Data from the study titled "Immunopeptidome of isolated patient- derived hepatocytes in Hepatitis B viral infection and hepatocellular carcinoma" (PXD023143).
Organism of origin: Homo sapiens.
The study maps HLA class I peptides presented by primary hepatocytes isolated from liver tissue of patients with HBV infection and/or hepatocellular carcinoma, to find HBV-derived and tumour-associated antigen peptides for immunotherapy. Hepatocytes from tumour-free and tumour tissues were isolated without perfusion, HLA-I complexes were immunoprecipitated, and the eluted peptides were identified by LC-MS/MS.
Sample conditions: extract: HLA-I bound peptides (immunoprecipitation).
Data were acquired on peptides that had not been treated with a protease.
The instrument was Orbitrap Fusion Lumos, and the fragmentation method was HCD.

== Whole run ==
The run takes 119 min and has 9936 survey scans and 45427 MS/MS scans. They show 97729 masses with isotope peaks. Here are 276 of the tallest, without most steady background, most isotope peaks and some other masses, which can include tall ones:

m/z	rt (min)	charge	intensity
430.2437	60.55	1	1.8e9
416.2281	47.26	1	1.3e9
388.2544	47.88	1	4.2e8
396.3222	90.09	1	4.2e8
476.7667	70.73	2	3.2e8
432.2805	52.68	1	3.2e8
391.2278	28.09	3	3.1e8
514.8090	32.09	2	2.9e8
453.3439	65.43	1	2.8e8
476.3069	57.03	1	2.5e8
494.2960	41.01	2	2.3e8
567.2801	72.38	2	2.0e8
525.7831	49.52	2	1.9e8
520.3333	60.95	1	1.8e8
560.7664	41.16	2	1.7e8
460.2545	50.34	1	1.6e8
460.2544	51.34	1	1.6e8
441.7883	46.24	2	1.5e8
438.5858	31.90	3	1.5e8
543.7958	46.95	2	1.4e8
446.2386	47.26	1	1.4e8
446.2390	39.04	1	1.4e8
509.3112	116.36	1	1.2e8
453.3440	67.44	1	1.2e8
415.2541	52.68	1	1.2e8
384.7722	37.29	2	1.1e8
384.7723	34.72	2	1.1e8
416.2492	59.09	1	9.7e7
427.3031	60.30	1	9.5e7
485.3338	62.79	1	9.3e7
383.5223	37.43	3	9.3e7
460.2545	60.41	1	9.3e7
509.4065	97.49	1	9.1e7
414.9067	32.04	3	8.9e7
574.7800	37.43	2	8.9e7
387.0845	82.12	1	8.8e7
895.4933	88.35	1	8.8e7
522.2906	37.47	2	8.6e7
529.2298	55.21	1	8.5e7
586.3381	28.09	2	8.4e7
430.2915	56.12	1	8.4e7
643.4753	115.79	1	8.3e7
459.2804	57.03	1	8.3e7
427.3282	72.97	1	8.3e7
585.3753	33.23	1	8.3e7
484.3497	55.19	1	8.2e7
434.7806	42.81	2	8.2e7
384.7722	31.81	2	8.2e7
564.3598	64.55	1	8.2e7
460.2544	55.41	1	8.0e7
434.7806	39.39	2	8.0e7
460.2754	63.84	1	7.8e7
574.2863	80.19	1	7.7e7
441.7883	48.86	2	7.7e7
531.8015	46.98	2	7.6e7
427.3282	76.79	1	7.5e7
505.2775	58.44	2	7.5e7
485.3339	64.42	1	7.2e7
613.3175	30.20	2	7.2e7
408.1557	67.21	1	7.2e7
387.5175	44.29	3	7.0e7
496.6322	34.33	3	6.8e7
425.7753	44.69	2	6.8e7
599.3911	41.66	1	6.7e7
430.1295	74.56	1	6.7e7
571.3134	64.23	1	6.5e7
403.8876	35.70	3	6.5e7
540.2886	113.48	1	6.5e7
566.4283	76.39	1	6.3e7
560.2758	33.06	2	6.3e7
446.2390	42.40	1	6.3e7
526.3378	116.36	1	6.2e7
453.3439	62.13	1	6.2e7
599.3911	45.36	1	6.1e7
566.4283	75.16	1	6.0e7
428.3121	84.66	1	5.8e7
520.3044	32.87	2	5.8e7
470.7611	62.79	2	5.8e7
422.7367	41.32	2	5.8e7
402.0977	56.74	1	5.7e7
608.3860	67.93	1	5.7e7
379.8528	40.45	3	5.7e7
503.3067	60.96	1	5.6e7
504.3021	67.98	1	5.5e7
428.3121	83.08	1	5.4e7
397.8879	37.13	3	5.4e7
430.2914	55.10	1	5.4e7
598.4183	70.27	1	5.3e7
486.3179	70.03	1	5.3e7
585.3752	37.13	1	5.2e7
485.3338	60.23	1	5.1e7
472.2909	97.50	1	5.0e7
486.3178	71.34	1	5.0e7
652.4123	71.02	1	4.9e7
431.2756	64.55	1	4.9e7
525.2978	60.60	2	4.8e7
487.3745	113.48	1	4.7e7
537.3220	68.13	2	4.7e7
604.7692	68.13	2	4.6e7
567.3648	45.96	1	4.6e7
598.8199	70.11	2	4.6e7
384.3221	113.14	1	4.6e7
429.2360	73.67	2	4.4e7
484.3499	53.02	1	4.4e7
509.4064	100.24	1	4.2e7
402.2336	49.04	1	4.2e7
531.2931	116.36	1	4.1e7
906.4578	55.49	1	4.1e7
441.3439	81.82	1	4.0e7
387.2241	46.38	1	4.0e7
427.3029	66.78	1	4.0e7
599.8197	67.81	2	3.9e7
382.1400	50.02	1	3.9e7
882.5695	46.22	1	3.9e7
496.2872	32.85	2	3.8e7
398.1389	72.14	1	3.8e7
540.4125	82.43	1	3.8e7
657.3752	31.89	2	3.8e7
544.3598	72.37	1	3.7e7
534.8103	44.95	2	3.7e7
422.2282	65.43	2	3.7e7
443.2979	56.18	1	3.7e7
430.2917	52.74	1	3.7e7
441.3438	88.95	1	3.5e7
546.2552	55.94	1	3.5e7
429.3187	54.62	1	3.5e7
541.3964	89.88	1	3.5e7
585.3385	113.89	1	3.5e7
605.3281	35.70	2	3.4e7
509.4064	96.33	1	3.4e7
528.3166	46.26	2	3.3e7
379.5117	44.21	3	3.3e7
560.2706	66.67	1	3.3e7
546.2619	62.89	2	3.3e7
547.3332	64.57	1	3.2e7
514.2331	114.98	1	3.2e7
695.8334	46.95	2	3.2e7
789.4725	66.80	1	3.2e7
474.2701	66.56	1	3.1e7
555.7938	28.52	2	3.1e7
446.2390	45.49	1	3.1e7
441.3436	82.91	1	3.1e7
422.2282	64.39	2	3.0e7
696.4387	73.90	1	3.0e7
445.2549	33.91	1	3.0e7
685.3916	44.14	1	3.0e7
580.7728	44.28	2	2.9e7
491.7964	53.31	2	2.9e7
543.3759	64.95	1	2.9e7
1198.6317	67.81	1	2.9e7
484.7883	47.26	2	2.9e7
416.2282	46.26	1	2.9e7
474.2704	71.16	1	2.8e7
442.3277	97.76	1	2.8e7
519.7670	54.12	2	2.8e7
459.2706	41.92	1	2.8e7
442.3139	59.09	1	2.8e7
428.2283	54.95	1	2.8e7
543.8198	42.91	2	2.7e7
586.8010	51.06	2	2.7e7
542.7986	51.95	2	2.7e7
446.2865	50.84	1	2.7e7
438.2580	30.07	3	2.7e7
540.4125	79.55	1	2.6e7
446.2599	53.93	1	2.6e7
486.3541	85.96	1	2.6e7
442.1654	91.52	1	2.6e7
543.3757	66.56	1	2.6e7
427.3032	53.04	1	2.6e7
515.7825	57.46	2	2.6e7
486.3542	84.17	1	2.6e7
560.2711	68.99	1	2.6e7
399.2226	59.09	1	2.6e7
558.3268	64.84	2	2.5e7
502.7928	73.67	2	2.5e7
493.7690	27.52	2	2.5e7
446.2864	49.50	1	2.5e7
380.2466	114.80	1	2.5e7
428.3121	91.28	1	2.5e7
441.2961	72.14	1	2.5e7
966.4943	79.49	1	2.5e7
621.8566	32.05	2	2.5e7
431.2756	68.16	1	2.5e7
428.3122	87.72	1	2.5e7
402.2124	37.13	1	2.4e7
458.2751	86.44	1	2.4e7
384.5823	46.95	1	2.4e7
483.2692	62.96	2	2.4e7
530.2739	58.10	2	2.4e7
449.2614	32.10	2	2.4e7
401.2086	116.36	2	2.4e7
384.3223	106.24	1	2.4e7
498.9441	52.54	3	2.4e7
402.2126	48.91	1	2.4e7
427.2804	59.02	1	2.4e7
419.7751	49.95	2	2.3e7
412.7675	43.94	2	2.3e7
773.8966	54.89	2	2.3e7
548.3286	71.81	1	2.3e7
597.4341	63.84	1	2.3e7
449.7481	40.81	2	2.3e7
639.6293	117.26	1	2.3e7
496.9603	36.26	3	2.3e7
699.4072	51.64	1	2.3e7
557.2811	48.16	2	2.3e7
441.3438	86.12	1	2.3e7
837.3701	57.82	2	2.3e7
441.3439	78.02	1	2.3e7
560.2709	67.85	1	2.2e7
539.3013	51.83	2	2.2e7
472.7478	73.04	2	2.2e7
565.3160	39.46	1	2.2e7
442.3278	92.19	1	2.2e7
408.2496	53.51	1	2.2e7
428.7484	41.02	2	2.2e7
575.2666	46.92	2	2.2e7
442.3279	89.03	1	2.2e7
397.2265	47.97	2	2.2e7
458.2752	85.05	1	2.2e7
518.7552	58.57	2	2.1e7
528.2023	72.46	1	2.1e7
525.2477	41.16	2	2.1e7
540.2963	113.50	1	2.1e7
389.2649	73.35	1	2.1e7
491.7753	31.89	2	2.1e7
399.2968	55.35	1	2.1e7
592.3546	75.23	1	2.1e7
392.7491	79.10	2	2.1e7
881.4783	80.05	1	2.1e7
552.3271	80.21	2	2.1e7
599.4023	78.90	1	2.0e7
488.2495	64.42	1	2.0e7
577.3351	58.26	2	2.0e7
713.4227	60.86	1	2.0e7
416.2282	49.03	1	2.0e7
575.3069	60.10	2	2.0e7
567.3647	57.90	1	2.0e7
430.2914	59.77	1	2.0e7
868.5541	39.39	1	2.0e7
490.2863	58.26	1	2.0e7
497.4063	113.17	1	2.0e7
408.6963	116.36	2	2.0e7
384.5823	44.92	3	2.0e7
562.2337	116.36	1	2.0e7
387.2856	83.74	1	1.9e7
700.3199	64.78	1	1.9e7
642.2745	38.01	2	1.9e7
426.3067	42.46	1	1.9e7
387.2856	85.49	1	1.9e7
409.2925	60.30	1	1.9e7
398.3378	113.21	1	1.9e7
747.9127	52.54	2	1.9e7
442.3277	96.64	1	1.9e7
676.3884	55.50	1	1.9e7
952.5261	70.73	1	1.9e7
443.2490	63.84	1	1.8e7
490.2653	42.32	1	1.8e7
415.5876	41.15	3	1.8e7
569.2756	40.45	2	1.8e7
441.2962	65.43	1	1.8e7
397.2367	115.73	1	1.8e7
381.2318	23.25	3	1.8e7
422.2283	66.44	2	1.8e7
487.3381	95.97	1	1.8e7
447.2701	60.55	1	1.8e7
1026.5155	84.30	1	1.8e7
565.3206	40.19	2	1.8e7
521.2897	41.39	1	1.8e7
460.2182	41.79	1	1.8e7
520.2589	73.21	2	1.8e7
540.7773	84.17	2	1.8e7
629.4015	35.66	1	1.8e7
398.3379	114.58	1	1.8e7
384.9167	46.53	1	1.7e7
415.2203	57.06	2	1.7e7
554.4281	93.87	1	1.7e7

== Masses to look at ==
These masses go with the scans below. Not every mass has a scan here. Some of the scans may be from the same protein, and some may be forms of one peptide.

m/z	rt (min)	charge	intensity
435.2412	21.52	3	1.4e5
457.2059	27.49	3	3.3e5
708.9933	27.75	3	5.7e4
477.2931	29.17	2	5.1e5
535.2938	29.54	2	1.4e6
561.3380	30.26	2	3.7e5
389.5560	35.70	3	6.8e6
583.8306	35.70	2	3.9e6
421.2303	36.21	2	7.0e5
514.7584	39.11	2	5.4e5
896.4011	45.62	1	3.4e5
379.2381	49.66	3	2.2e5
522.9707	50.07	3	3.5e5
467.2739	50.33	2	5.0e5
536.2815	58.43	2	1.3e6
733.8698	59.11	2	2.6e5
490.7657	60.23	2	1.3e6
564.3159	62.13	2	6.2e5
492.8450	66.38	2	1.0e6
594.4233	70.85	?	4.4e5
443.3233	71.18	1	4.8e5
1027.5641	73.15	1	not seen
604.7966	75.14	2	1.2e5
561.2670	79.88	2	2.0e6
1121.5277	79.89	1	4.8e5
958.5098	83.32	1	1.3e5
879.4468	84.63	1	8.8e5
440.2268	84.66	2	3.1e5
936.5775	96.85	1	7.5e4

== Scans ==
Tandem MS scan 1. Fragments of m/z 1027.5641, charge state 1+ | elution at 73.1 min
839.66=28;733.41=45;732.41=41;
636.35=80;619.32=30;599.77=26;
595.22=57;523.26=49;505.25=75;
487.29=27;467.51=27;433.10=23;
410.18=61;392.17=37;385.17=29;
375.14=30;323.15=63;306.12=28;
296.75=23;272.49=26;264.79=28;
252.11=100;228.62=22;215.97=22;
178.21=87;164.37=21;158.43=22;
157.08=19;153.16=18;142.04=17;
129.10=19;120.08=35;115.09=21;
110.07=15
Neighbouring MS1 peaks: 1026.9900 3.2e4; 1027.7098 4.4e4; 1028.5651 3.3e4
Annotated peaks:
- 252.11: b2
- 323.15: b3
- 410.18: b4
- 523.26: b5
- 636.35: b6
- 392.17: b4-H2O
- 505.25: b5-H2O
- 619.32: b6-NH3
- 732.41: b7-NH3
- 110.07: Imm-H
Potential peptides: {"NHASILIM[Oxidation]L": 0.99}
Protein: Inter-alpha-trypsin inhibitor heavy chain H1 (ITIH1, P19827)

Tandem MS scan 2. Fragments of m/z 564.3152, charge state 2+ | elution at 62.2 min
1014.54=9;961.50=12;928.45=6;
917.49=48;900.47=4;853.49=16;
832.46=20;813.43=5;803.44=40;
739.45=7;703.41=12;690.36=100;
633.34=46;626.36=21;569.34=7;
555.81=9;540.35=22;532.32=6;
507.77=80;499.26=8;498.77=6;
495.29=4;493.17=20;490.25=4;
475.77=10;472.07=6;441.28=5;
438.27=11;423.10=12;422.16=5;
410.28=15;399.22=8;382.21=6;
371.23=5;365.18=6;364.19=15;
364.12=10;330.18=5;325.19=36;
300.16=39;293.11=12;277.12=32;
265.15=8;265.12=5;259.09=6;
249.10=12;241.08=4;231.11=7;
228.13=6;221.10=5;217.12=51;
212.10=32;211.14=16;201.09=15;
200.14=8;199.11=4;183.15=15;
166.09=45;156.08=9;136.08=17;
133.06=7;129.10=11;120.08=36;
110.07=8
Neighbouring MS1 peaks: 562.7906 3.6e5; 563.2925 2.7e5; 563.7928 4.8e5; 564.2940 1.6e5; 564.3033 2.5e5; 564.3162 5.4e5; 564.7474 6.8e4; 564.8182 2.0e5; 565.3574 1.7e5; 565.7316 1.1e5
Annotated peaks:
- 633.34: y5
- 690.36: y6
- 803.44: y7
- 917.49: y8
- 1014.54: y9
- 507.77: y9²⁺
- 211.14: b2
- 325.19: b3
- 438.27: b4
- 495.29: b5
- 569.34: y5-CH4SO
- 626.36: y6-CH4SO
- 739.45: y7-CH4SO
- 853.49: y8-CH4SO
- 475.77: y9-CH4SO²⁺
- 498.77: y9-H2O²⁺
- 499.26: y9-NH3²⁺
- 183.15: a2
- 410.28: a4
- 532.32: prec-CH4SO²⁺
- 555.81: prec-NH3²⁺
- 200.14: int. NL-CO
- 212.10: int. PN
- 228.13: int. NL
- 382.21: int. PNLG
Potential peptides: {"LPNLGPLRTM[Oxidation]": 0.99}
Protein: Stabilin-1 (STAB1, Q9NY15)

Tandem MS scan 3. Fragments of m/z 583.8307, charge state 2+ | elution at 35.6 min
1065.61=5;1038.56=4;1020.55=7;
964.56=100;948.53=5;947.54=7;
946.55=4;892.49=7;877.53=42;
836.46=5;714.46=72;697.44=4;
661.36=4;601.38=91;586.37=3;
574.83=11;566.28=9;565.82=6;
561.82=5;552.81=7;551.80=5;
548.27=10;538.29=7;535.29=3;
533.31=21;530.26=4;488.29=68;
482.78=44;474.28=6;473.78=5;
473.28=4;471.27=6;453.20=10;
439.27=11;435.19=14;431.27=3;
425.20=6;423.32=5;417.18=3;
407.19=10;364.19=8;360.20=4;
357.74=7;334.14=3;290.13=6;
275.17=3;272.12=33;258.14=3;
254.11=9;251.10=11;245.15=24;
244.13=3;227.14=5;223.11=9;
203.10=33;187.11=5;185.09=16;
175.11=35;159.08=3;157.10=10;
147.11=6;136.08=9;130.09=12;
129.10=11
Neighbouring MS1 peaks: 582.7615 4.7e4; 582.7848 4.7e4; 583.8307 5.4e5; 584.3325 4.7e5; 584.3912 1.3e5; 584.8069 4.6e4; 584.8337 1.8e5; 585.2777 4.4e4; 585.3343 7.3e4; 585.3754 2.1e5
Annotated peaks:
- 147.11: y1
- 275.17: y2
- 431.27: y3
- 488.29: y4
- 601.38: y5
- 714.46: y6
- 357.74: y6²⁺
- 877.53: y7
- 439.27: y7²⁺
- 964.56: y8
- 482.78: y8²⁺
- 1065.61: y9
- 533.31: y9²⁺
- 203.10: b2
- 290.13: b3
- 453.20: b4
- 566.28: b5
- 892.49: b8
- 1020.55: b9
- 129.10: y1-H2O
- 130.09: y1-NH3
- 258.14: y2-NH3
- 471.27: y4-NH3
- 697.44: y6-NH3
- 946.55: y8-H2O
- 473.78: y8-H2O²⁺
- 185.09: b2-H2O
- 272.12: b3-H2O
- 435.19: b4-H2O
- 548.27: b5-H2O
- 661.36: b6-H2O
- 175.11: a2
- 425.20: a4
- 538.29: a5
- 574.83: prec-H2O²⁺
- 223.11: int. SY-CO
- 251.10: int. SY
- 364.19: int. SYL
- 136.08: Imm-Y
Potential peptides: {"TTSYLIGRQK": 0.99}
Protein: Prolow-density lipoprotein receptor-related protein 1 (LRP1, Q07954)

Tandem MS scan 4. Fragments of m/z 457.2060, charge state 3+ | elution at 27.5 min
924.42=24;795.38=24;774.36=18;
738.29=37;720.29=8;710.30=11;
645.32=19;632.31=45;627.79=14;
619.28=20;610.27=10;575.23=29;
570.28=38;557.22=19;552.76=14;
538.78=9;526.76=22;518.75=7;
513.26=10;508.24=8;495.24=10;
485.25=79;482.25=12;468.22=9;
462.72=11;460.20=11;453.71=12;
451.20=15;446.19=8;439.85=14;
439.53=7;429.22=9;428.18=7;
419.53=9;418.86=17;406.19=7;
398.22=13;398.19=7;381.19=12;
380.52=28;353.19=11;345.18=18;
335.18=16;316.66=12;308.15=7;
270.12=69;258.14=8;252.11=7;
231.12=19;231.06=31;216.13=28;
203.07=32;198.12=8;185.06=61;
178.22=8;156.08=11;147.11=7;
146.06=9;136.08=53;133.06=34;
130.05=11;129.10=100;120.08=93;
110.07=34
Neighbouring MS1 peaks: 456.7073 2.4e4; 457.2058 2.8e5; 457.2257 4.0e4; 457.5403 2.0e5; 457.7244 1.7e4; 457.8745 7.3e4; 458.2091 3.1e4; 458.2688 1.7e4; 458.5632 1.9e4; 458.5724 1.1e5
Annotated peaks:
- 133.06: y1
- 270.12: y2
- 398.22: y3
- 485.25: y4
- 632.31: y5
- 316.66: y5²⁺
- 795.38: y6
- 398.19: y6²⁺
- 924.42: y7
- 462.72: y7²⁺
- 526.76: y8²⁺
- 570.28: y9²⁺
- 380.52: y9³⁺
- 627.79: y10²⁺
- 418.86: y10³⁺
- 231.06: b2
- 446.19: b4
- 575.23: b5
- 738.29: b6
- 619.28: b10²⁺
- 252.11: y2-H2O
- 381.19: y3-NH3
- 468.22: y4-NH3
- 308.15: y5-NH3²⁺
- 453.71: y7-H2O²⁺
- 428.18: b4-H2O
- 557.22: b5-H2O
- 720.29: b6-H2O
- 610.27: b10-H2O²⁺
- 203.07: a2
- 710.30: a6
- 451.20: prec-H2O³⁺
- 198.12: int. SK-H2O
- 216.13: int. SK
- 258.14: int. KE
- 335.18: int. SKH-H2O
- 345.18: int. SKE
- 353.19: int. SKH
- 460.20: int. DSKE
- 508.24: int. SKEY
- 110.07: Imm-H
- 120.08: Imm-F
- 136.08: Imm-Y
Potential peptides: {"DDSKEYFSKHN": 0.99}
Protein: Peroxiredoxin-2 (PRDX2, P32119)

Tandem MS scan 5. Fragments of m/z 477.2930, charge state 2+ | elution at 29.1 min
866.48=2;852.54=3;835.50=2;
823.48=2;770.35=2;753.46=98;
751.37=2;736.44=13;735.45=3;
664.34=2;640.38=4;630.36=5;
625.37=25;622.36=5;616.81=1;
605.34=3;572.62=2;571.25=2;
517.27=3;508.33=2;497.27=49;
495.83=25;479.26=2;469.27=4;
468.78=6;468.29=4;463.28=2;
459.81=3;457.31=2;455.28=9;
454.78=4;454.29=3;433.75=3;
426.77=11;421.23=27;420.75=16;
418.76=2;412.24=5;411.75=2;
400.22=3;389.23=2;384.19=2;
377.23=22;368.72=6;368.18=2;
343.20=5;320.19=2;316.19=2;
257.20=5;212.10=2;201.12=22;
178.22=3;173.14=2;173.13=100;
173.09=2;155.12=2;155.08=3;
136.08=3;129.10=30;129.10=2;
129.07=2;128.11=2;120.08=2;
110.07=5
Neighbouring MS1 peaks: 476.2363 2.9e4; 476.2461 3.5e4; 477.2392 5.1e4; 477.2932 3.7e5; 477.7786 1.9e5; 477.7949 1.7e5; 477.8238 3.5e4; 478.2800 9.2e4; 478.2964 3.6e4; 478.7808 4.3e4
Annotated peaks:
- 343.20: y3
- 400.22: y4
- 497.27: y5
- 625.37: y6
- 753.46: y7
- 377.23: y7²⁺
- 852.54: y8
- 426.77: y8²⁺
- 201.12: b2
- 457.31: b4
- 411.75: b8²⁺
- 736.44: y7-NH3
- 368.72: y7-NH3²⁺
- 835.50: y8-NH3
- 173.13: a2
- 468.29: prec-H2O²⁺
- 468.78: prec-NH3²⁺
- 155.08: int. PG
- 212.10: int. PN
- 257.20: int. KK
Potential peptides: {"TVKKPGPNL": 0.99}
Protein: DNA-(apurinic or apyrimidinic site) endonuclease 2 (APEX2, Q9UBZ4)

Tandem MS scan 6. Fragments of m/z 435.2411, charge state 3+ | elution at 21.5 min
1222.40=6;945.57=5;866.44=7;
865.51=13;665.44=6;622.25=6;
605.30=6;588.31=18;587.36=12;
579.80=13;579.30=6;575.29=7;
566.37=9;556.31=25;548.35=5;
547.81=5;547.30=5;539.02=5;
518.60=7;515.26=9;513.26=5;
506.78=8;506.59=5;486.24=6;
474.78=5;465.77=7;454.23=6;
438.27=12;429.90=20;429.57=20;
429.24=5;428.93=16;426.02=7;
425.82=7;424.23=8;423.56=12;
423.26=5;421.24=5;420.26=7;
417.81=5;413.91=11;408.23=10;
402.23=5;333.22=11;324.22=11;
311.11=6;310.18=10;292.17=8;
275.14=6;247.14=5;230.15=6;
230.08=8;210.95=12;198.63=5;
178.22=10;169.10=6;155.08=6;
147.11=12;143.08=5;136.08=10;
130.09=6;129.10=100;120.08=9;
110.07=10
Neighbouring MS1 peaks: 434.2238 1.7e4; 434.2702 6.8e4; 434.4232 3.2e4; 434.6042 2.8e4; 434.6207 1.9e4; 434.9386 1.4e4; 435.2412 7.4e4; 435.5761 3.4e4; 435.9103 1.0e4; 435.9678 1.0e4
Annotated peaks:
- 147.11: y1
- 310.18: y2
- 438.27: y3
- 566.37: y4
- 665.44: y5
- 333.22: y5²⁺
- 865.51: y7
- 506.78: y8²⁺
- 588.31: y9²⁺
- 292.17: b2
- 866.44: b7
- 579.30: b9²⁺
- 129.10: y1-H2O
- 130.09: y1-NH3
- 420.26: y3-H2O
- 421.24: y3-NH3
- 548.35: y4-H2O
- 474.78: y8-CH4SO²⁺
- 556.31: y9-CH4SO²⁺
- 579.80: y9-NH3²⁺
- 275.14: b2-NH3
- 575.29: b5-CH4SO
- 622.25: b5-NH3
- 413.91: prec-CH4SO³⁺
- 429.24: prec-H2O³⁺
- 429.57: prec-NH3³⁺
- 136.08: Imm-Y
- 429.90: prec-NH3³⁺ M+1
Potential peptides: {"KYM[Oxidation]AEVKKYK": 0.99}
Protein: Telomerase RNA component interacting RNase (TRIR, Q9BQ61)

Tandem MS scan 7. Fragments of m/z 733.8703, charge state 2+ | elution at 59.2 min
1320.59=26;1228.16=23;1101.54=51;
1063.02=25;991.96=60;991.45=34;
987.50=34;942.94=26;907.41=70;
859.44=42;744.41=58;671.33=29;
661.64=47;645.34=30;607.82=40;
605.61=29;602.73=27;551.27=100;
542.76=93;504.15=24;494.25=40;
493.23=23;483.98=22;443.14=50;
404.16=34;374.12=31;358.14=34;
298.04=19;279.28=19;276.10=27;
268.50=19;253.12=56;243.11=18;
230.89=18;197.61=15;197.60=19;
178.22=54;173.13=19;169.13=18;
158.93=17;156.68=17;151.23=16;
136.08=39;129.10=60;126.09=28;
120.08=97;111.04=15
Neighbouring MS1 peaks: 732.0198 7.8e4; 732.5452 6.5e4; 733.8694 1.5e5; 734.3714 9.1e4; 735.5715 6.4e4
Annotated peaks:
- 253.12: y2
- 276.10: b2
- 404.16: b3
- 645.34: b5
- 744.41: b6
- 859.44: b7
- 987.50: b8
- 494.25: b8²⁺
- 1101.54: b9
- 551.27: b9²⁺
- 607.82: b10²⁺
- 542.76: b9-NH3²⁺
- 243.11: int. QN
- 358.14: int. DQN
- 120.08: Imm-F
Potential peptides: {"M[Oxidation]QQKLVDQNIFS": 0.99}
Protein: Cathepsin D (CTSD, P07339)

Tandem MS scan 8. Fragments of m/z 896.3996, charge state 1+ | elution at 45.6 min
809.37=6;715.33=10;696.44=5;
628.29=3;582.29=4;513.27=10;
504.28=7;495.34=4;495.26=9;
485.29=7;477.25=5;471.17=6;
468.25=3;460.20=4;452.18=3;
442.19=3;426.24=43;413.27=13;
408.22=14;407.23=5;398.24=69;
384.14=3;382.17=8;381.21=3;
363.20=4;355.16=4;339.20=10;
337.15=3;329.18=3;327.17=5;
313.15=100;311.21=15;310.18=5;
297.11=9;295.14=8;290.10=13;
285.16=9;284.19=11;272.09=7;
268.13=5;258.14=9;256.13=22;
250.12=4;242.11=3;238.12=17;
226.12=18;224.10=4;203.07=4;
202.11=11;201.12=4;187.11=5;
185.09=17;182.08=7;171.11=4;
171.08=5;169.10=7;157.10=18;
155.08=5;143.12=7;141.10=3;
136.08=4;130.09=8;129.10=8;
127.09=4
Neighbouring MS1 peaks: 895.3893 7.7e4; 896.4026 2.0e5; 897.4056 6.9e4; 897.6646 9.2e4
Annotated peaks:
- 182.08: y1
- 297.11: y2
- 384.14: y3
- 471.17: y4
- 809.37: y8
- 185.09: b2
- 256.13: b3
- 313.15: b4
- 426.24: b5
- 513.27: b6
- 715.33: b8
- 295.14: b4-H2O
- 408.22: b5-H2O
- 495.26: b6-H2O
- 582.29: b7-H2O
- 157.10: a2
- 285.16: a4
- 398.24: a5
- 141.10: int. PA-CO
- 143.12: int. GI-CO
- 169.10: int. PA
- 171.11: int. GI
- 201.12: int. IS
- 203.07: int. SD
- 226.12: int. PAG
- 258.14: int. GIS
- 272.09: int. SSD-H2O
- 290.10: int. SSD
- 329.18: int. AGIS
- 339.20: int. PAGI
- 136.08: Imm-Y
Potential peptides: {"SPAGISSDY": 0.99}
Protein: Cordon-bleu protein-like 1 (COBLL1, Q53SF7)

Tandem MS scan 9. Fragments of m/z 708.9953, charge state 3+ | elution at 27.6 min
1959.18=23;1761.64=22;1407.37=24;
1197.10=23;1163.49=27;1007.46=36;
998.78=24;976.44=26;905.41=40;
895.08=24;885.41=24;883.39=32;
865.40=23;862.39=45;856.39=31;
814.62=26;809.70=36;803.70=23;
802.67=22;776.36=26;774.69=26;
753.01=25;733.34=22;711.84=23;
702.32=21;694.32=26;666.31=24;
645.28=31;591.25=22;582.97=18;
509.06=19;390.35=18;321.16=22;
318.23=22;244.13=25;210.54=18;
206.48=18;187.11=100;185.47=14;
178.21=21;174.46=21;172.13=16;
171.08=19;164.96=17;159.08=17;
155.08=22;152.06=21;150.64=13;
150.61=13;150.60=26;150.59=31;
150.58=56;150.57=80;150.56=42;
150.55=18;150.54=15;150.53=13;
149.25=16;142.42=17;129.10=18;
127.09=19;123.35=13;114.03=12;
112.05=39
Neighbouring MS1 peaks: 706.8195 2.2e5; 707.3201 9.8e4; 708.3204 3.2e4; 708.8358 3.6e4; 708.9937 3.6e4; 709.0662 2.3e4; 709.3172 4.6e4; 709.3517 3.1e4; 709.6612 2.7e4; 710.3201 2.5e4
Annotated peaks: none made
Potential peptides: no reliable match

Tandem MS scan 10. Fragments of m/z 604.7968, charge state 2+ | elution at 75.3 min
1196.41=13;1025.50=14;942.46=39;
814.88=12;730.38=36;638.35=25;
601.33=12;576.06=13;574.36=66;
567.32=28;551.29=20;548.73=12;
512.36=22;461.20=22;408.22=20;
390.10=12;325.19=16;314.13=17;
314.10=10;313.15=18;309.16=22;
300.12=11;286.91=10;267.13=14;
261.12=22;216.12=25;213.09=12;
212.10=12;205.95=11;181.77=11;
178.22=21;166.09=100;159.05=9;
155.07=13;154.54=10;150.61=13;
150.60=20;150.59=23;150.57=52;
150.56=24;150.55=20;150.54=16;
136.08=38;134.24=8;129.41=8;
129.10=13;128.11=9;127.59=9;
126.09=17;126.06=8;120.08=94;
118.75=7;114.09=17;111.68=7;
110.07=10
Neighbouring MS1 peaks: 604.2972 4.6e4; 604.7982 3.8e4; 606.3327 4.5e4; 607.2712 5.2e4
Annotated peaks:
- 166.09: y1
- 267.13: y2
- 261.12: b2
- 601.33: b5
- 730.38: b6
- 942.46: b8
- 461.20: y4-H2O
- 1025.50: b9-H2O
- 314.13: int. PDT
- 325.19: int. PVQ
- 567.32: int. PVQIE
- 120.08: Imm-F
- 136.08: Imm-Y
Potential peptides: {"YPVQIEPDTF": 0.99}
Protein: BTB/POZ domain-containing protein 3 (BTBD3, Q9Y2F9)

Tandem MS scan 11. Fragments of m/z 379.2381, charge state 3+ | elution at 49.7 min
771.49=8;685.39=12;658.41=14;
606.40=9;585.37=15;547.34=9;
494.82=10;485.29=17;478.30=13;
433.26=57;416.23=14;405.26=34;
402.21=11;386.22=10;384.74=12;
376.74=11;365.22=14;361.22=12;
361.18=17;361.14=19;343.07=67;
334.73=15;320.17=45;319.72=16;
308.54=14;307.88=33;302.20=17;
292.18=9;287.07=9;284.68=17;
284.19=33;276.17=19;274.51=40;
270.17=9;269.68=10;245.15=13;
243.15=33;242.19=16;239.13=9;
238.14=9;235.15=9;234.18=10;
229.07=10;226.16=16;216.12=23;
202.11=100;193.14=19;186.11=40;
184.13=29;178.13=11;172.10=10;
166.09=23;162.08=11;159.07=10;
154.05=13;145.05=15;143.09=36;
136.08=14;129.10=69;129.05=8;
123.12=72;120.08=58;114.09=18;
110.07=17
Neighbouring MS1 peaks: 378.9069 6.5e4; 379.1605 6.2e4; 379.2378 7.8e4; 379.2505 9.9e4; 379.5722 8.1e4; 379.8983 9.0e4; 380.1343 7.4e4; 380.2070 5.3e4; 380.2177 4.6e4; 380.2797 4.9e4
Annotated peaks:
- 166.09: y1
- 365.22: y3
- 478.30: y4
- 606.40: y5
- 320.17: b2
- 433.26: b3
- 658.41: b5
- 771.49: b6
- 416.23: b3-NH3
- 292.18: a2
- 405.26: a3
- 120.08: Imm-F
- 136.08: Imm-Y
Potential peptides: {"RYLPKLKAF": 0.99}
Protein: Cryptochrome-2 (CRY2, Q49AN0)

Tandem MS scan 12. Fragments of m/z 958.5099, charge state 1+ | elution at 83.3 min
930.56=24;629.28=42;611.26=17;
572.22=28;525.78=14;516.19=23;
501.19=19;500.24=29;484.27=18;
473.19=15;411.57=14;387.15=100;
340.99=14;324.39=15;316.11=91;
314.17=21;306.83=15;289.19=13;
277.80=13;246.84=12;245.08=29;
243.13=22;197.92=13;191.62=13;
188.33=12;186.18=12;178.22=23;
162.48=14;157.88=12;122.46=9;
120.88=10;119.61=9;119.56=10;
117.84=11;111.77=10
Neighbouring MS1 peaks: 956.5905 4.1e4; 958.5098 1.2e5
Annotated peaks:
- 245.08: b2
- 316.11: b3
- 387.15: b4
- 500.24: b5
- 629.28: b6
- 611.26: b6-H2O
- 243.13: int. LE
- 314.17: int. ALE
Potential peptides: {"DEAALEVVL": 0.98}
Protein: DNA replication licensing factor MCM2 (MCM2, P49736)

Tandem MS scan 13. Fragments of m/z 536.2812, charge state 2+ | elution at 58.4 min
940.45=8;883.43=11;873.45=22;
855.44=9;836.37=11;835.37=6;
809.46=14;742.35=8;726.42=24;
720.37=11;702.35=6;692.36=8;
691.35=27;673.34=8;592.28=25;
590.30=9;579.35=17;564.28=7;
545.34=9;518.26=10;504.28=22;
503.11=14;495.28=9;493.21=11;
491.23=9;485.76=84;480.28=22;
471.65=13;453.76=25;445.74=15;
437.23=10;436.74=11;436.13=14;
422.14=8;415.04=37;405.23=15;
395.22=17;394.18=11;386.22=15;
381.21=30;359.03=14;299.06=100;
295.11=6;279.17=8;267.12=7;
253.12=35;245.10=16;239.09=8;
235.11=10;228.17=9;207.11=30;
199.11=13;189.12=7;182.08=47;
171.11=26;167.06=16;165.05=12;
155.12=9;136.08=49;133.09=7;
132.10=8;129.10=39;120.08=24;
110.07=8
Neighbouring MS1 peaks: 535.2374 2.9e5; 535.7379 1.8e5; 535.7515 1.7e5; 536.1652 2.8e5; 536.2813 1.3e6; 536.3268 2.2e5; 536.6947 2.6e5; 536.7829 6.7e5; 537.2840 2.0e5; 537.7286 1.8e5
Annotated peaks:
- 182.08: y1
- 253.12: y2
- 381.21: y3
- 480.28: y4
- 579.35: y5
- 726.42: y6
- 873.45: y7
- 437.23: y7²⁺
- 485.76: y8²⁺
- 199.11: b2
- 493.21: b4
- 592.28: b5
- 691.35: b6
- 445.74: b8²⁺
- 235.11: y2-H2O
- 809.46: y7-CH4SO
- 405.23: y7-CH4SO²⁺
- 453.76: y8-CH4SO²⁺
- 673.34: b6-H2O
- 436.74: b8-H2O²⁺
- 171.11: a2
- 564.28: a5
- 504.28: prec-CH4SO²⁺
- 228.17: int. VK
- 245.10: int. PM[Oxidation]
- 267.12: int. M[Oxidation]F-CO
- 295.11: int. M[Oxidation]F
- 394.18: int. M[Oxidation]FV
- 491.23: int. PM[Oxidation]FV
- 590.30: int. PM[Oxidation]FVV
- 120.08: Imm-F
- 136.08: Imm-Y
Potential peptides: {"TPM[Oxidation]FVVKAY": 0.99}
Protein: Elongation factor 2 (EEF2, P13639)

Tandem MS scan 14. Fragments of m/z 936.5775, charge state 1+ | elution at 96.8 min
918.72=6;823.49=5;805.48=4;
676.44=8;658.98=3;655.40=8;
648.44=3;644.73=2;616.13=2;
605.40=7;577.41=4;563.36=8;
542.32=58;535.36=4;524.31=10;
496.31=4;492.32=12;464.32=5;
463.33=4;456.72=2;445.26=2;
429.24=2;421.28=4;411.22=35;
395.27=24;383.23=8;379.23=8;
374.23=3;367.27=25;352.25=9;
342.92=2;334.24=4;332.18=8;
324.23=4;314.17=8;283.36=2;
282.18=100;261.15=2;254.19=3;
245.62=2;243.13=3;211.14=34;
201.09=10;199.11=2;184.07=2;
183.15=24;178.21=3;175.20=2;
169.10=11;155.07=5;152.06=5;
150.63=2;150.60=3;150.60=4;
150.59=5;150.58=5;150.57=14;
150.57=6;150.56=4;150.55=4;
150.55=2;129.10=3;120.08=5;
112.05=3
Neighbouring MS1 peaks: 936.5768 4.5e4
Annotated peaks:
- 261.15: y2
- 332.18: y3
- 445.26: y4
- 542.32: y5
- 655.40: y6
- 823.49: y8
- 211.14: b2
- 282.18: b3
- 395.27: b4
- 492.32: b5
- 605.40: b6
- 676.44: b7
- 805.48: b8
- 243.13: y2-H2O
- 314.17: y3-H2O
- 524.31: y5-H2O
- 183.15: a2
- 254.19: a3
- 367.27: a4
- 464.32: a5
- 577.41: a6
- 648.44: a7
- 169.10: int. PA
- 201.09: int. AE
- 324.23: int. LPL
- 379.23: int. PALP
- 411.22: int. PLAE
- 563.36: int. PALPLA
Potential peptides: {"LPALPLAEL": 0.99}
Protein: Cell division cycle protein 23 homolog (CDC23, Q9UJX2)

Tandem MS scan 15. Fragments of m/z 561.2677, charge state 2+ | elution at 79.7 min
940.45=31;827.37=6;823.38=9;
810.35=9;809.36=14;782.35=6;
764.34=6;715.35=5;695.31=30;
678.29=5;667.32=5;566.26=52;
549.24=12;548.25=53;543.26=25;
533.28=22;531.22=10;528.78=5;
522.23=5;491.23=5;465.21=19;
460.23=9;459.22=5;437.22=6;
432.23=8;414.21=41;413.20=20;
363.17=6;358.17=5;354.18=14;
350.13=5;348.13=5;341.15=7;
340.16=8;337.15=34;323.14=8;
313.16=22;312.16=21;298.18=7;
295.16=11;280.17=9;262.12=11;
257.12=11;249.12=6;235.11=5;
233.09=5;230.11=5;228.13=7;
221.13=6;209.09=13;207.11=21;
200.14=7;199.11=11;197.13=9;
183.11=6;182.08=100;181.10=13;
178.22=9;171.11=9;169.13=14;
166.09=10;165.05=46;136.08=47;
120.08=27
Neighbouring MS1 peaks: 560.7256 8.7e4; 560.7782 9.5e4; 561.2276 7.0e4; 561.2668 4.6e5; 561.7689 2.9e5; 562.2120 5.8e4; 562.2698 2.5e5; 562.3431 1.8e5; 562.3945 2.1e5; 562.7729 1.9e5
Annotated peaks:
- 182.08: y1
- 295.16: y2
- 209.09: b2
- 337.15: b3
- 465.21: b4
- 566.26: b5
- 827.37: b7
- 940.45: b8
- 548.25: b5-H2O
- 695.31: b6-H2O
- 809.36: b7-H2O
- 810.35: b7-NH3
- 181.10: a2
- 437.22: a4
- 200.14: int. NI-CO
- 221.13: int. TF-CO
- 228.13: int. NI
- 230.11: int. QT
- 249.12: int. TF
- 257.12: int. QQ
- 262.12: int. FN
- 340.16: int. QQT-H2O
- 354.18: int. PQQ
- 358.17: int. QQT
- 363.17: int. TFN
- 491.23: int. QTFN
- 120.08: Imm-F
- 136.08: Imm-Y
Potential peptides: {"[Gln->pyro-Glu]-QPQQTFNIY": 0.99}
Protein: Stabilin-1 (STAB1, Q9NY15)

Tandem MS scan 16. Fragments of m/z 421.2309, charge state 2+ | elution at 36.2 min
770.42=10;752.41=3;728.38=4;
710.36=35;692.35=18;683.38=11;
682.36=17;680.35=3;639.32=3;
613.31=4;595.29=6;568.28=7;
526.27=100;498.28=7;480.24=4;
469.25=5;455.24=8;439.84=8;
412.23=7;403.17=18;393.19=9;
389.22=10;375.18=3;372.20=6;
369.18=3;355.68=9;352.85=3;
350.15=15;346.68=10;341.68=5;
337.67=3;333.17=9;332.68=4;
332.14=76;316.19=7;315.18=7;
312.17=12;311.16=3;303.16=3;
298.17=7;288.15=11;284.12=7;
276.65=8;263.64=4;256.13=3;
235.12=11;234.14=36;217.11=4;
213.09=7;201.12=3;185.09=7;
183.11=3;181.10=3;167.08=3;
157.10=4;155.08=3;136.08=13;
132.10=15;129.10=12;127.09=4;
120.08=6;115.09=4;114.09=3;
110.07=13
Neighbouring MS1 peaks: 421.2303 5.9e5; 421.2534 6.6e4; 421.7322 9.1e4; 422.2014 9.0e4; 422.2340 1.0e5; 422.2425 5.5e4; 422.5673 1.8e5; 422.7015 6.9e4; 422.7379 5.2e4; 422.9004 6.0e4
Annotated peaks:
- 132.10: y1
- 316.19: y3
- 770.42: y8
- 315.18: b3
- 372.20: b4
- 469.25: b5
- 526.27: b6
- 263.64: b6²⁺
- 312.17: b7²⁺
- 710.36: b8
- 355.68: b8²⁺
- 114.09: y1-H2O
- 201.12: y2-H2O
- 752.41: y8-H2O
- 303.16: b7-H2O²⁺
- 692.35: b8-H2O
- 346.68: b8-H2O²⁺
- 498.28: a6
- 682.36: a8
- 412.23: prec-H2O²⁺
- 127.09: int. GP-CO
- 155.08: int. GP
- 157.10: int. PS-CO
- 167.08: int. PS-H2O
- 185.09: int. PS
Potential peptides: {"ASRGPGPSL": 0.99}
Protein: Zinc finger X-linked protein ZXDA (ZXDA, P98168) (or a close relative)

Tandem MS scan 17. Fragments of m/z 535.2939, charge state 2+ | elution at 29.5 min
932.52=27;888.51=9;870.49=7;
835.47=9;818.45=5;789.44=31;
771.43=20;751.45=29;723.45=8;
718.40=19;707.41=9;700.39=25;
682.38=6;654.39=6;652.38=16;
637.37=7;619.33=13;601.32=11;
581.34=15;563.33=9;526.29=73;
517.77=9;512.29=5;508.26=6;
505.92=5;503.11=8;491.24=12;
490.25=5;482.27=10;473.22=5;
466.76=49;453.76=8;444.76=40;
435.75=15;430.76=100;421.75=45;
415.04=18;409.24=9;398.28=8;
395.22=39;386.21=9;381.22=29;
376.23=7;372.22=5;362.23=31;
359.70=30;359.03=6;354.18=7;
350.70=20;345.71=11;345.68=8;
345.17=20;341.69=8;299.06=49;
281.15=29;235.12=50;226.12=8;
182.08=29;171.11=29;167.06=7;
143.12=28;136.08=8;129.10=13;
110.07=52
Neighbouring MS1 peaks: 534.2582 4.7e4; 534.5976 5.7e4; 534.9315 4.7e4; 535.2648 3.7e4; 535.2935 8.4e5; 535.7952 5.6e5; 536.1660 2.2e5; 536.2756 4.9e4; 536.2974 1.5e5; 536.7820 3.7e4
Annotated peaks:
- 182.08: y1
- 281.15: y2
- 707.41: y6
- 835.47: y7
- 932.52: y8
- 466.76: y8²⁺
- 235.12: b2
- 491.24: b4
- 619.33: b5
- 718.40: b6
- 359.70: b6²⁺
- 789.44: b7
- 395.22: b7²⁺
- 888.51: b8
- 444.76: b8²⁺
- 818.45: y7-NH3
- 345.17: b3-H2O
- 473.22: b4-H2O
- 601.32: b5-H2O
- 700.39: b6-H2O
- 350.70: b6-H2O²⁺
- 771.43: b7-H2O
- 386.21: b7-H2O²⁺
- 870.49: b8-H2O
- 435.75: b8-H2O²⁺
- 526.29: prec-H2O²⁺
- 143.12: int. VA-CO
- 171.11: int. VA
- 226.12: int. PQ
- 354.18: int. PQQ
- 398.28: int. KVAV
- 482.27: int. PQQK
- 581.34: int. PQQKV
- 652.38: int. PQQKVA
- 110.07: Imm-H
- 136.08: Imm-Y
Potential peptides: {"HPQQKVAVY": 0.99}
Protein: Tumor necrosis factor receptor type 1-associated DEATH domain protein (TRADD, Q15628)

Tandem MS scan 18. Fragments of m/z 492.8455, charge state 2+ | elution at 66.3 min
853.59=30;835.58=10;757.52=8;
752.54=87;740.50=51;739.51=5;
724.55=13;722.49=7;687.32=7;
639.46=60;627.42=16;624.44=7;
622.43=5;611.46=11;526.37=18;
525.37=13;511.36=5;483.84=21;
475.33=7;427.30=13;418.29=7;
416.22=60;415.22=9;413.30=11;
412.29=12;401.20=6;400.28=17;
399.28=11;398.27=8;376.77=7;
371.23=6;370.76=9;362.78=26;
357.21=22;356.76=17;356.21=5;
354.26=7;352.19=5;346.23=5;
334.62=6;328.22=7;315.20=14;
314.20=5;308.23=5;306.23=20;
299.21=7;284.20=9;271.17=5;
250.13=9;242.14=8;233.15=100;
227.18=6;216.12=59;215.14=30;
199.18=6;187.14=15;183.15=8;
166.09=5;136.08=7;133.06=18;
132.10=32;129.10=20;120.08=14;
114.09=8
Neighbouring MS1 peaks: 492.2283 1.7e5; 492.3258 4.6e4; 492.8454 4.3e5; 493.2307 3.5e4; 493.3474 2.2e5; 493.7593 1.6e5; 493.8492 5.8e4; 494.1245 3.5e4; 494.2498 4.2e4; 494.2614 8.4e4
Annotated peaks:
- 132.10: y1
- 233.15: y2
- 346.23: y3
- 757.52: y7
- 526.37: b5
- 639.46: b6
- 752.54: b7
- 376.77: b7²⁺
- 853.59: b8
- 427.30: b8²⁺
- 114.09: y1-H2O
- 215.14: y2-H2O
- 328.22: y3-H2O
- 739.51: y7-H2O
- 622.43: b6-NH3
- 835.58: b8-H2O
- 418.29: b8-H2O²⁺
- 611.46: a6
- 724.55: a7
- 483.84: prec-H2O²⁺
- 199.18: int. LI-CO
- 227.18: int. LI
- 284.20: int. GLI
- 299.21: int. KGL
- 398.27: int. VKGL
- 412.29: int. KGLI
Potential peptides: {"KVKGLILTL": 0.99}
Protein: Phenazine biosynthesis-like domain-containing protein (PBLD, P30039)

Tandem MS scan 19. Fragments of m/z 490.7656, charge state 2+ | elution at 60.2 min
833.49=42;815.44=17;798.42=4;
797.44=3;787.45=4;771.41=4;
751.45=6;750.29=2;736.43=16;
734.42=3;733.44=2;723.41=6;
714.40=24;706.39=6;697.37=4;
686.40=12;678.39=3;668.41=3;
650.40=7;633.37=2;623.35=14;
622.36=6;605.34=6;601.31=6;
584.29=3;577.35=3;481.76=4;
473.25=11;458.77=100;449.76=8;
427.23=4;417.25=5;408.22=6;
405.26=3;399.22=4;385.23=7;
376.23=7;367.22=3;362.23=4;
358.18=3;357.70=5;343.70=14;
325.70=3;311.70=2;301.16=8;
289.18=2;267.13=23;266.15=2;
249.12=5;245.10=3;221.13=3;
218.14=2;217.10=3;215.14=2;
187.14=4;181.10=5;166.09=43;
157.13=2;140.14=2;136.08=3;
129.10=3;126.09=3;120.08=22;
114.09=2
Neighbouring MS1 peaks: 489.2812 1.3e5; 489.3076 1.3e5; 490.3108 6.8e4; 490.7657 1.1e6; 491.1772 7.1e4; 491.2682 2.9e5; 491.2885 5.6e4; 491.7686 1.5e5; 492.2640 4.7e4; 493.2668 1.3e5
Annotated peaks:
- 166.09: y1
- 267.13: y2
- 623.35: y5
- 736.43: y6
- 833.49: y7
- 417.25: y7²⁺
- 245.10: b2
- 358.18: b3
- 601.31: b5
- 301.16: b5²⁺
- 714.40: b6
- 357.70: b6²⁺
- 815.44: b7
- 408.22: b7²⁺
- 249.12: y2-H2O
- 605.34: y5-H2O
- 181.10: b2-CH4SO
- 584.29: b5-NH3
- 650.40: b6-CH4SO
- 697.37: b6-NH3
- 751.45: b7-CH4SO
- 797.44: b7-H2O
- 798.42: b7-NH3
- 399.22: b7-H2O²⁺
- 217.10: a2
- 686.40: a6
- 787.45: a7
- 458.77: prec-CH4SO²⁺
- 481.76: prec-H2O²⁺
- 187.14: int. LT-CO
- 215.14: int. LT
- 668.41: int. PIRSLT
- 120.08: Imm-F
Potential peptides: {"M[Oxidation]PIRSLTF": 0.99}
Protein: Superkiller complex protein 8 (SKIC8, Q9GZS3)

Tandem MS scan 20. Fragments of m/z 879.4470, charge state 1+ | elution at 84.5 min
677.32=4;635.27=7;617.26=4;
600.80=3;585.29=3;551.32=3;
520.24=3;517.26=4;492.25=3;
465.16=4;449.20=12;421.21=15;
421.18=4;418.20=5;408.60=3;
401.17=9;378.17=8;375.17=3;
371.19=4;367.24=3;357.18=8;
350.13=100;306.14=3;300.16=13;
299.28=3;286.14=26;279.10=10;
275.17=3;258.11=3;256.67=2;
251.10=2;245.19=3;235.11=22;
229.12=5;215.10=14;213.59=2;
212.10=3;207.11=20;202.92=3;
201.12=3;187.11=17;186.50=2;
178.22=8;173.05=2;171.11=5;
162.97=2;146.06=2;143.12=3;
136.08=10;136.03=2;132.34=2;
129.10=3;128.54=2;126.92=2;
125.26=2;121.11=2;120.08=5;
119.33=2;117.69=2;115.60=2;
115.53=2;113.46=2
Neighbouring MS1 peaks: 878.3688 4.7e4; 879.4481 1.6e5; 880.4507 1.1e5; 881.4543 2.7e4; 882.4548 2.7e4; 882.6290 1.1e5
Annotated peaks:
- 245.19: y2
- 235.11: b2
- 350.13: b3
- 449.20: b4
- 520.24: b5
- 635.27: b6
- 617.26: b6-H2O
- 207.11: a2
- 421.21: a4
- 492.25: a5
- 143.12: int. VA-CO
- 171.11: int. VA
- 187.11: int. DV-CO
- 201.12: int. DL-CO
- 215.10: int. DV
- 229.12: int. DL
- 251.10: int. YD-CO
- 279.10: int. YD
- 286.14: int. DVA
- 300.16: int. ADL
- 378.17: int. YDV
- 401.17: int. DVAD
- 136.08: Imm-Y
Potential peptides: {"AYDVADLL": 0.85}
Protein: StAR-related lipid transfer protein 8 (STARD8, Q92502)

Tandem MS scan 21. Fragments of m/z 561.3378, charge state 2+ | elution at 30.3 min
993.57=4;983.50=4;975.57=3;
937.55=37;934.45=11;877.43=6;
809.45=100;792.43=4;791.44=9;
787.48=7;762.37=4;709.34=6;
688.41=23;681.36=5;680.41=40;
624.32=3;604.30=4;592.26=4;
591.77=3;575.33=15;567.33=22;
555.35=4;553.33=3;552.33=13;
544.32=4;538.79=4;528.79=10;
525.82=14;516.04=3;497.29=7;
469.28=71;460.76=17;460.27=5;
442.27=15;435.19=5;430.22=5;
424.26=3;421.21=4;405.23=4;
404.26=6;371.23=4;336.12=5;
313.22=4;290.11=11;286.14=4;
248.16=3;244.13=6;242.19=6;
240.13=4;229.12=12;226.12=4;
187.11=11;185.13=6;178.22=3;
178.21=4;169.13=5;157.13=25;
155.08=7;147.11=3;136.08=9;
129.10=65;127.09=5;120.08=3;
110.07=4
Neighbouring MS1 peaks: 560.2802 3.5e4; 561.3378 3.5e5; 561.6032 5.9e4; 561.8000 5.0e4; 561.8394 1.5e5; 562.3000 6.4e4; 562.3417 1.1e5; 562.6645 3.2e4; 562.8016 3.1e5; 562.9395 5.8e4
Annotated peaks:
- 147.11: y1
- 248.16: y2
- 404.26: y3
- 567.33: y4
- 680.41: y5
- 809.45: y6
- 405.23: y6²⁺
- 937.55: y7
- 469.28: y7²⁺
- 525.82: y8²⁺
- 185.13: b2
- 313.22: b3
- 442.27: b4
- 555.35: b5
- 975.57: b8
- 129.10: y1-H2O
- 791.44: y6-H2O
- 792.43: y6-NH3
- 460.27: y7-H2O²⁺
- 460.76: y7-NH3²⁺
- 424.26: b4-H2O
- 157.13: a2
- 552.33: prec-H2O²⁺
- 242.19: int. LK
- 371.23: int. LKE
- 136.08: Imm-Y
Potential peptides: {"ALKELYRTK": 0.99}
Protein: EH domain-containing protein 2 (EHD2, Q9NZN4)

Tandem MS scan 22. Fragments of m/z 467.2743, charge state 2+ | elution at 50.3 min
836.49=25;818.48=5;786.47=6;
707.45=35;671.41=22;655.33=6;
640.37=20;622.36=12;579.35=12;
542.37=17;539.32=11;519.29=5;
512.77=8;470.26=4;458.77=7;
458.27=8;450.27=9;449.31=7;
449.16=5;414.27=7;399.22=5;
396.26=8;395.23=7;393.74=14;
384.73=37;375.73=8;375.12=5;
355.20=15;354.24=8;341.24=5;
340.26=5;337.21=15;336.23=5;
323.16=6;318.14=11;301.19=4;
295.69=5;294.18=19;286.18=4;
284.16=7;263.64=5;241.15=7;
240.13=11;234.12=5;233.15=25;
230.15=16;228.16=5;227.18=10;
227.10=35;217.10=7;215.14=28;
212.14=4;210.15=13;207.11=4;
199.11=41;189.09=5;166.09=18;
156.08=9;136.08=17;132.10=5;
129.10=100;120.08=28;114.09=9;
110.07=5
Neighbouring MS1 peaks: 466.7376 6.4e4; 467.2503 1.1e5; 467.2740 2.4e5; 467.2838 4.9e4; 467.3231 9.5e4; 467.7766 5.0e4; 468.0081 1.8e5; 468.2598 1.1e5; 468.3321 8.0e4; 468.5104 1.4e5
Annotated peaks:
- 166.09: y1
- 294.18: y2
- 395.23: y3
- 579.35: y5
- 707.45: y6
- 836.49: y7
- 227.10: b2
- 355.20: b3
- 539.32: b5
- 640.37: b6
- 384.73: b7²⁺
- 818.48: y7-H2O
- 450.27: b4-H2O
- 622.36: b6-H2O
- 375.73: b7-H2O²⁺
- 199.11: a2
- 458.27: prec-H2O²⁺
- 458.77: prec-NH3²⁺
- 212.14: int. TK-H2O
- 230.15: int. TK
- 286.18: int. LAT
- 301.19: int. ATK
- 414.27: int. KLAT
- 120.08: Imm-F
Potential peptides: {"PEKLATKF": 0.99}
Protein: Proteasome adapter and scaffold protein ECM29 (ECPAS, Q5VYK3)

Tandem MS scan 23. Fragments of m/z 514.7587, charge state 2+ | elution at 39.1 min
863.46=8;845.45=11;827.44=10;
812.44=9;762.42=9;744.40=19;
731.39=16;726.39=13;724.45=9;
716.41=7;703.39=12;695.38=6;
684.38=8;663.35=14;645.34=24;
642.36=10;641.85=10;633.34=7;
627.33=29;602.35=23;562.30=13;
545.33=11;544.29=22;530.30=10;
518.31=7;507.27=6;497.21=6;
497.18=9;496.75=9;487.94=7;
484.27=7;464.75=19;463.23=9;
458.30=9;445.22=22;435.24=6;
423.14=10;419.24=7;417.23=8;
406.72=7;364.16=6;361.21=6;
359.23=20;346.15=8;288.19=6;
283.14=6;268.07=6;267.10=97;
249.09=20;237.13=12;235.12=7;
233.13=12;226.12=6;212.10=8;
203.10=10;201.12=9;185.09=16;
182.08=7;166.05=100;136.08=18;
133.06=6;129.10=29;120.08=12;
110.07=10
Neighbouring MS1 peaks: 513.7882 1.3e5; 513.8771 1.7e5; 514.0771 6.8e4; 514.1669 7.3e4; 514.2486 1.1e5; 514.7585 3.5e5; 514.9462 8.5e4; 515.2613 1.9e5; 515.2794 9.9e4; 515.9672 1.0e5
Annotated peaks:
- 166.05: y1
- 267.10: y2
- 364.16: b3
- 463.23: b4
- 562.30: b5
- 663.35: b6
- 762.42: b7
- 863.46: b8
- 203.10: y2-CH4SO
- 249.09: y2-H2O
- 346.15: b3-H2O
- 445.22: b4-H2O
- 544.29: b5-H2O
- 645.34: b6-H2O
- 744.40: b7-H2O
- 845.45: b8-H2O
- 435.24: a4
- 201.12: int. VT
- 235.12: int. PH
- 237.13: int. HV
- 110.07: Imm-H
Potential peptides: {"EPHVVTVTM[Oxidation]": 0.99}
Protein: Bone morphogenetic protein receptor type-2 (BMPR2, Q13873)

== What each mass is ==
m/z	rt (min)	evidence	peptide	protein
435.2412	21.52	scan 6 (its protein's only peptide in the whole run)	KYM[Oxidation]AEVKKYK	TRIR (rests on one peptide)
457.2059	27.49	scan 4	DDSKEYFSKHN	PRDX2
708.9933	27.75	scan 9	unknown	-
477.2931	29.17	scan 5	TVKKPGPNL	APEX2
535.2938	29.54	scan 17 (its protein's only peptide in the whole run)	HPQQKVAVY	TRADD (rests on one peptide)
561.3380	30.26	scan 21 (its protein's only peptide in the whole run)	ALKELYRTK	EHD2 (rests on one peptide)
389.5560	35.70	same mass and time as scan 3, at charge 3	TTSYLIGRQK	LRP1
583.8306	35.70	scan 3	TTSYLIGRQK	LRP1
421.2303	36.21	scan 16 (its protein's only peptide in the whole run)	ASRGPGPSL	ZXDA (or a close relative) (rests on one peptide)
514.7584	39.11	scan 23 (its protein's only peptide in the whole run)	EPHVVTVTM[Oxidation]	BMPR2 (rests on one peptide)
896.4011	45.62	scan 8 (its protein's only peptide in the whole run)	SPAGISSDY	COBLL1 (rests on one peptide)
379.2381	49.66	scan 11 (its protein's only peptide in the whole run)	RYLPKLKAF	CRY2 (rests on one peptide)
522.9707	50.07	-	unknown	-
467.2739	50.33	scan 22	PEKLATKF	ECPAS
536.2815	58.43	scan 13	TPM[Oxidation]FVVKAY	EEF2
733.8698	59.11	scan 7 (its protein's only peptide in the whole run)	M[Oxidation]QQKLVDQNIFS	CTSD (rests on one peptide)
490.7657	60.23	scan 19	M[Oxidation]PIRSLTF	SKIC8
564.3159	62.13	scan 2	LPNLGPLRTM[Oxidation]	STAB1
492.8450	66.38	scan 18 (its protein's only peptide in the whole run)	KVKGLILTL	PBLD (rests on one peptide)
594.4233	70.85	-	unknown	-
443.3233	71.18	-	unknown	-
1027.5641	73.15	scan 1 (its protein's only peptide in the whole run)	NHASILIM[Oxidation]L	ITIH1 (rests on one peptide)
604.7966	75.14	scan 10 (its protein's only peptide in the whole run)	YPVQIEPDTF	BTBD3 (rests on one peptide)
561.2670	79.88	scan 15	[Gln->pyro-Glu]-QPQQTFNIY	STAB1
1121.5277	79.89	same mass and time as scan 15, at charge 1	[Gln->pyro-Glu]-QPQQTFNIY	STAB1
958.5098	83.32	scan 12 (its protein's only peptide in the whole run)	DEAALEVVL	MCM2 (rests on one peptide)
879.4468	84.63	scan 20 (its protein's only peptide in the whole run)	AYDVADLL	STARD8 (rests on one peptide)
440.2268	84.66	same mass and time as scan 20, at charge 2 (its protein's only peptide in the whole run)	AYDVADLL	STARD8 (rests on one peptide)
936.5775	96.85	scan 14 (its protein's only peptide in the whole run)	LPALPLAEL	CDC23 (rests on one peptide)

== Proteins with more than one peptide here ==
- Scans 2 and 15: 2 peptides of Stabilin-1 (STAB1, Q9NY15). These scans cover residues 468-476 and 1810-1819 of its 2570 residues.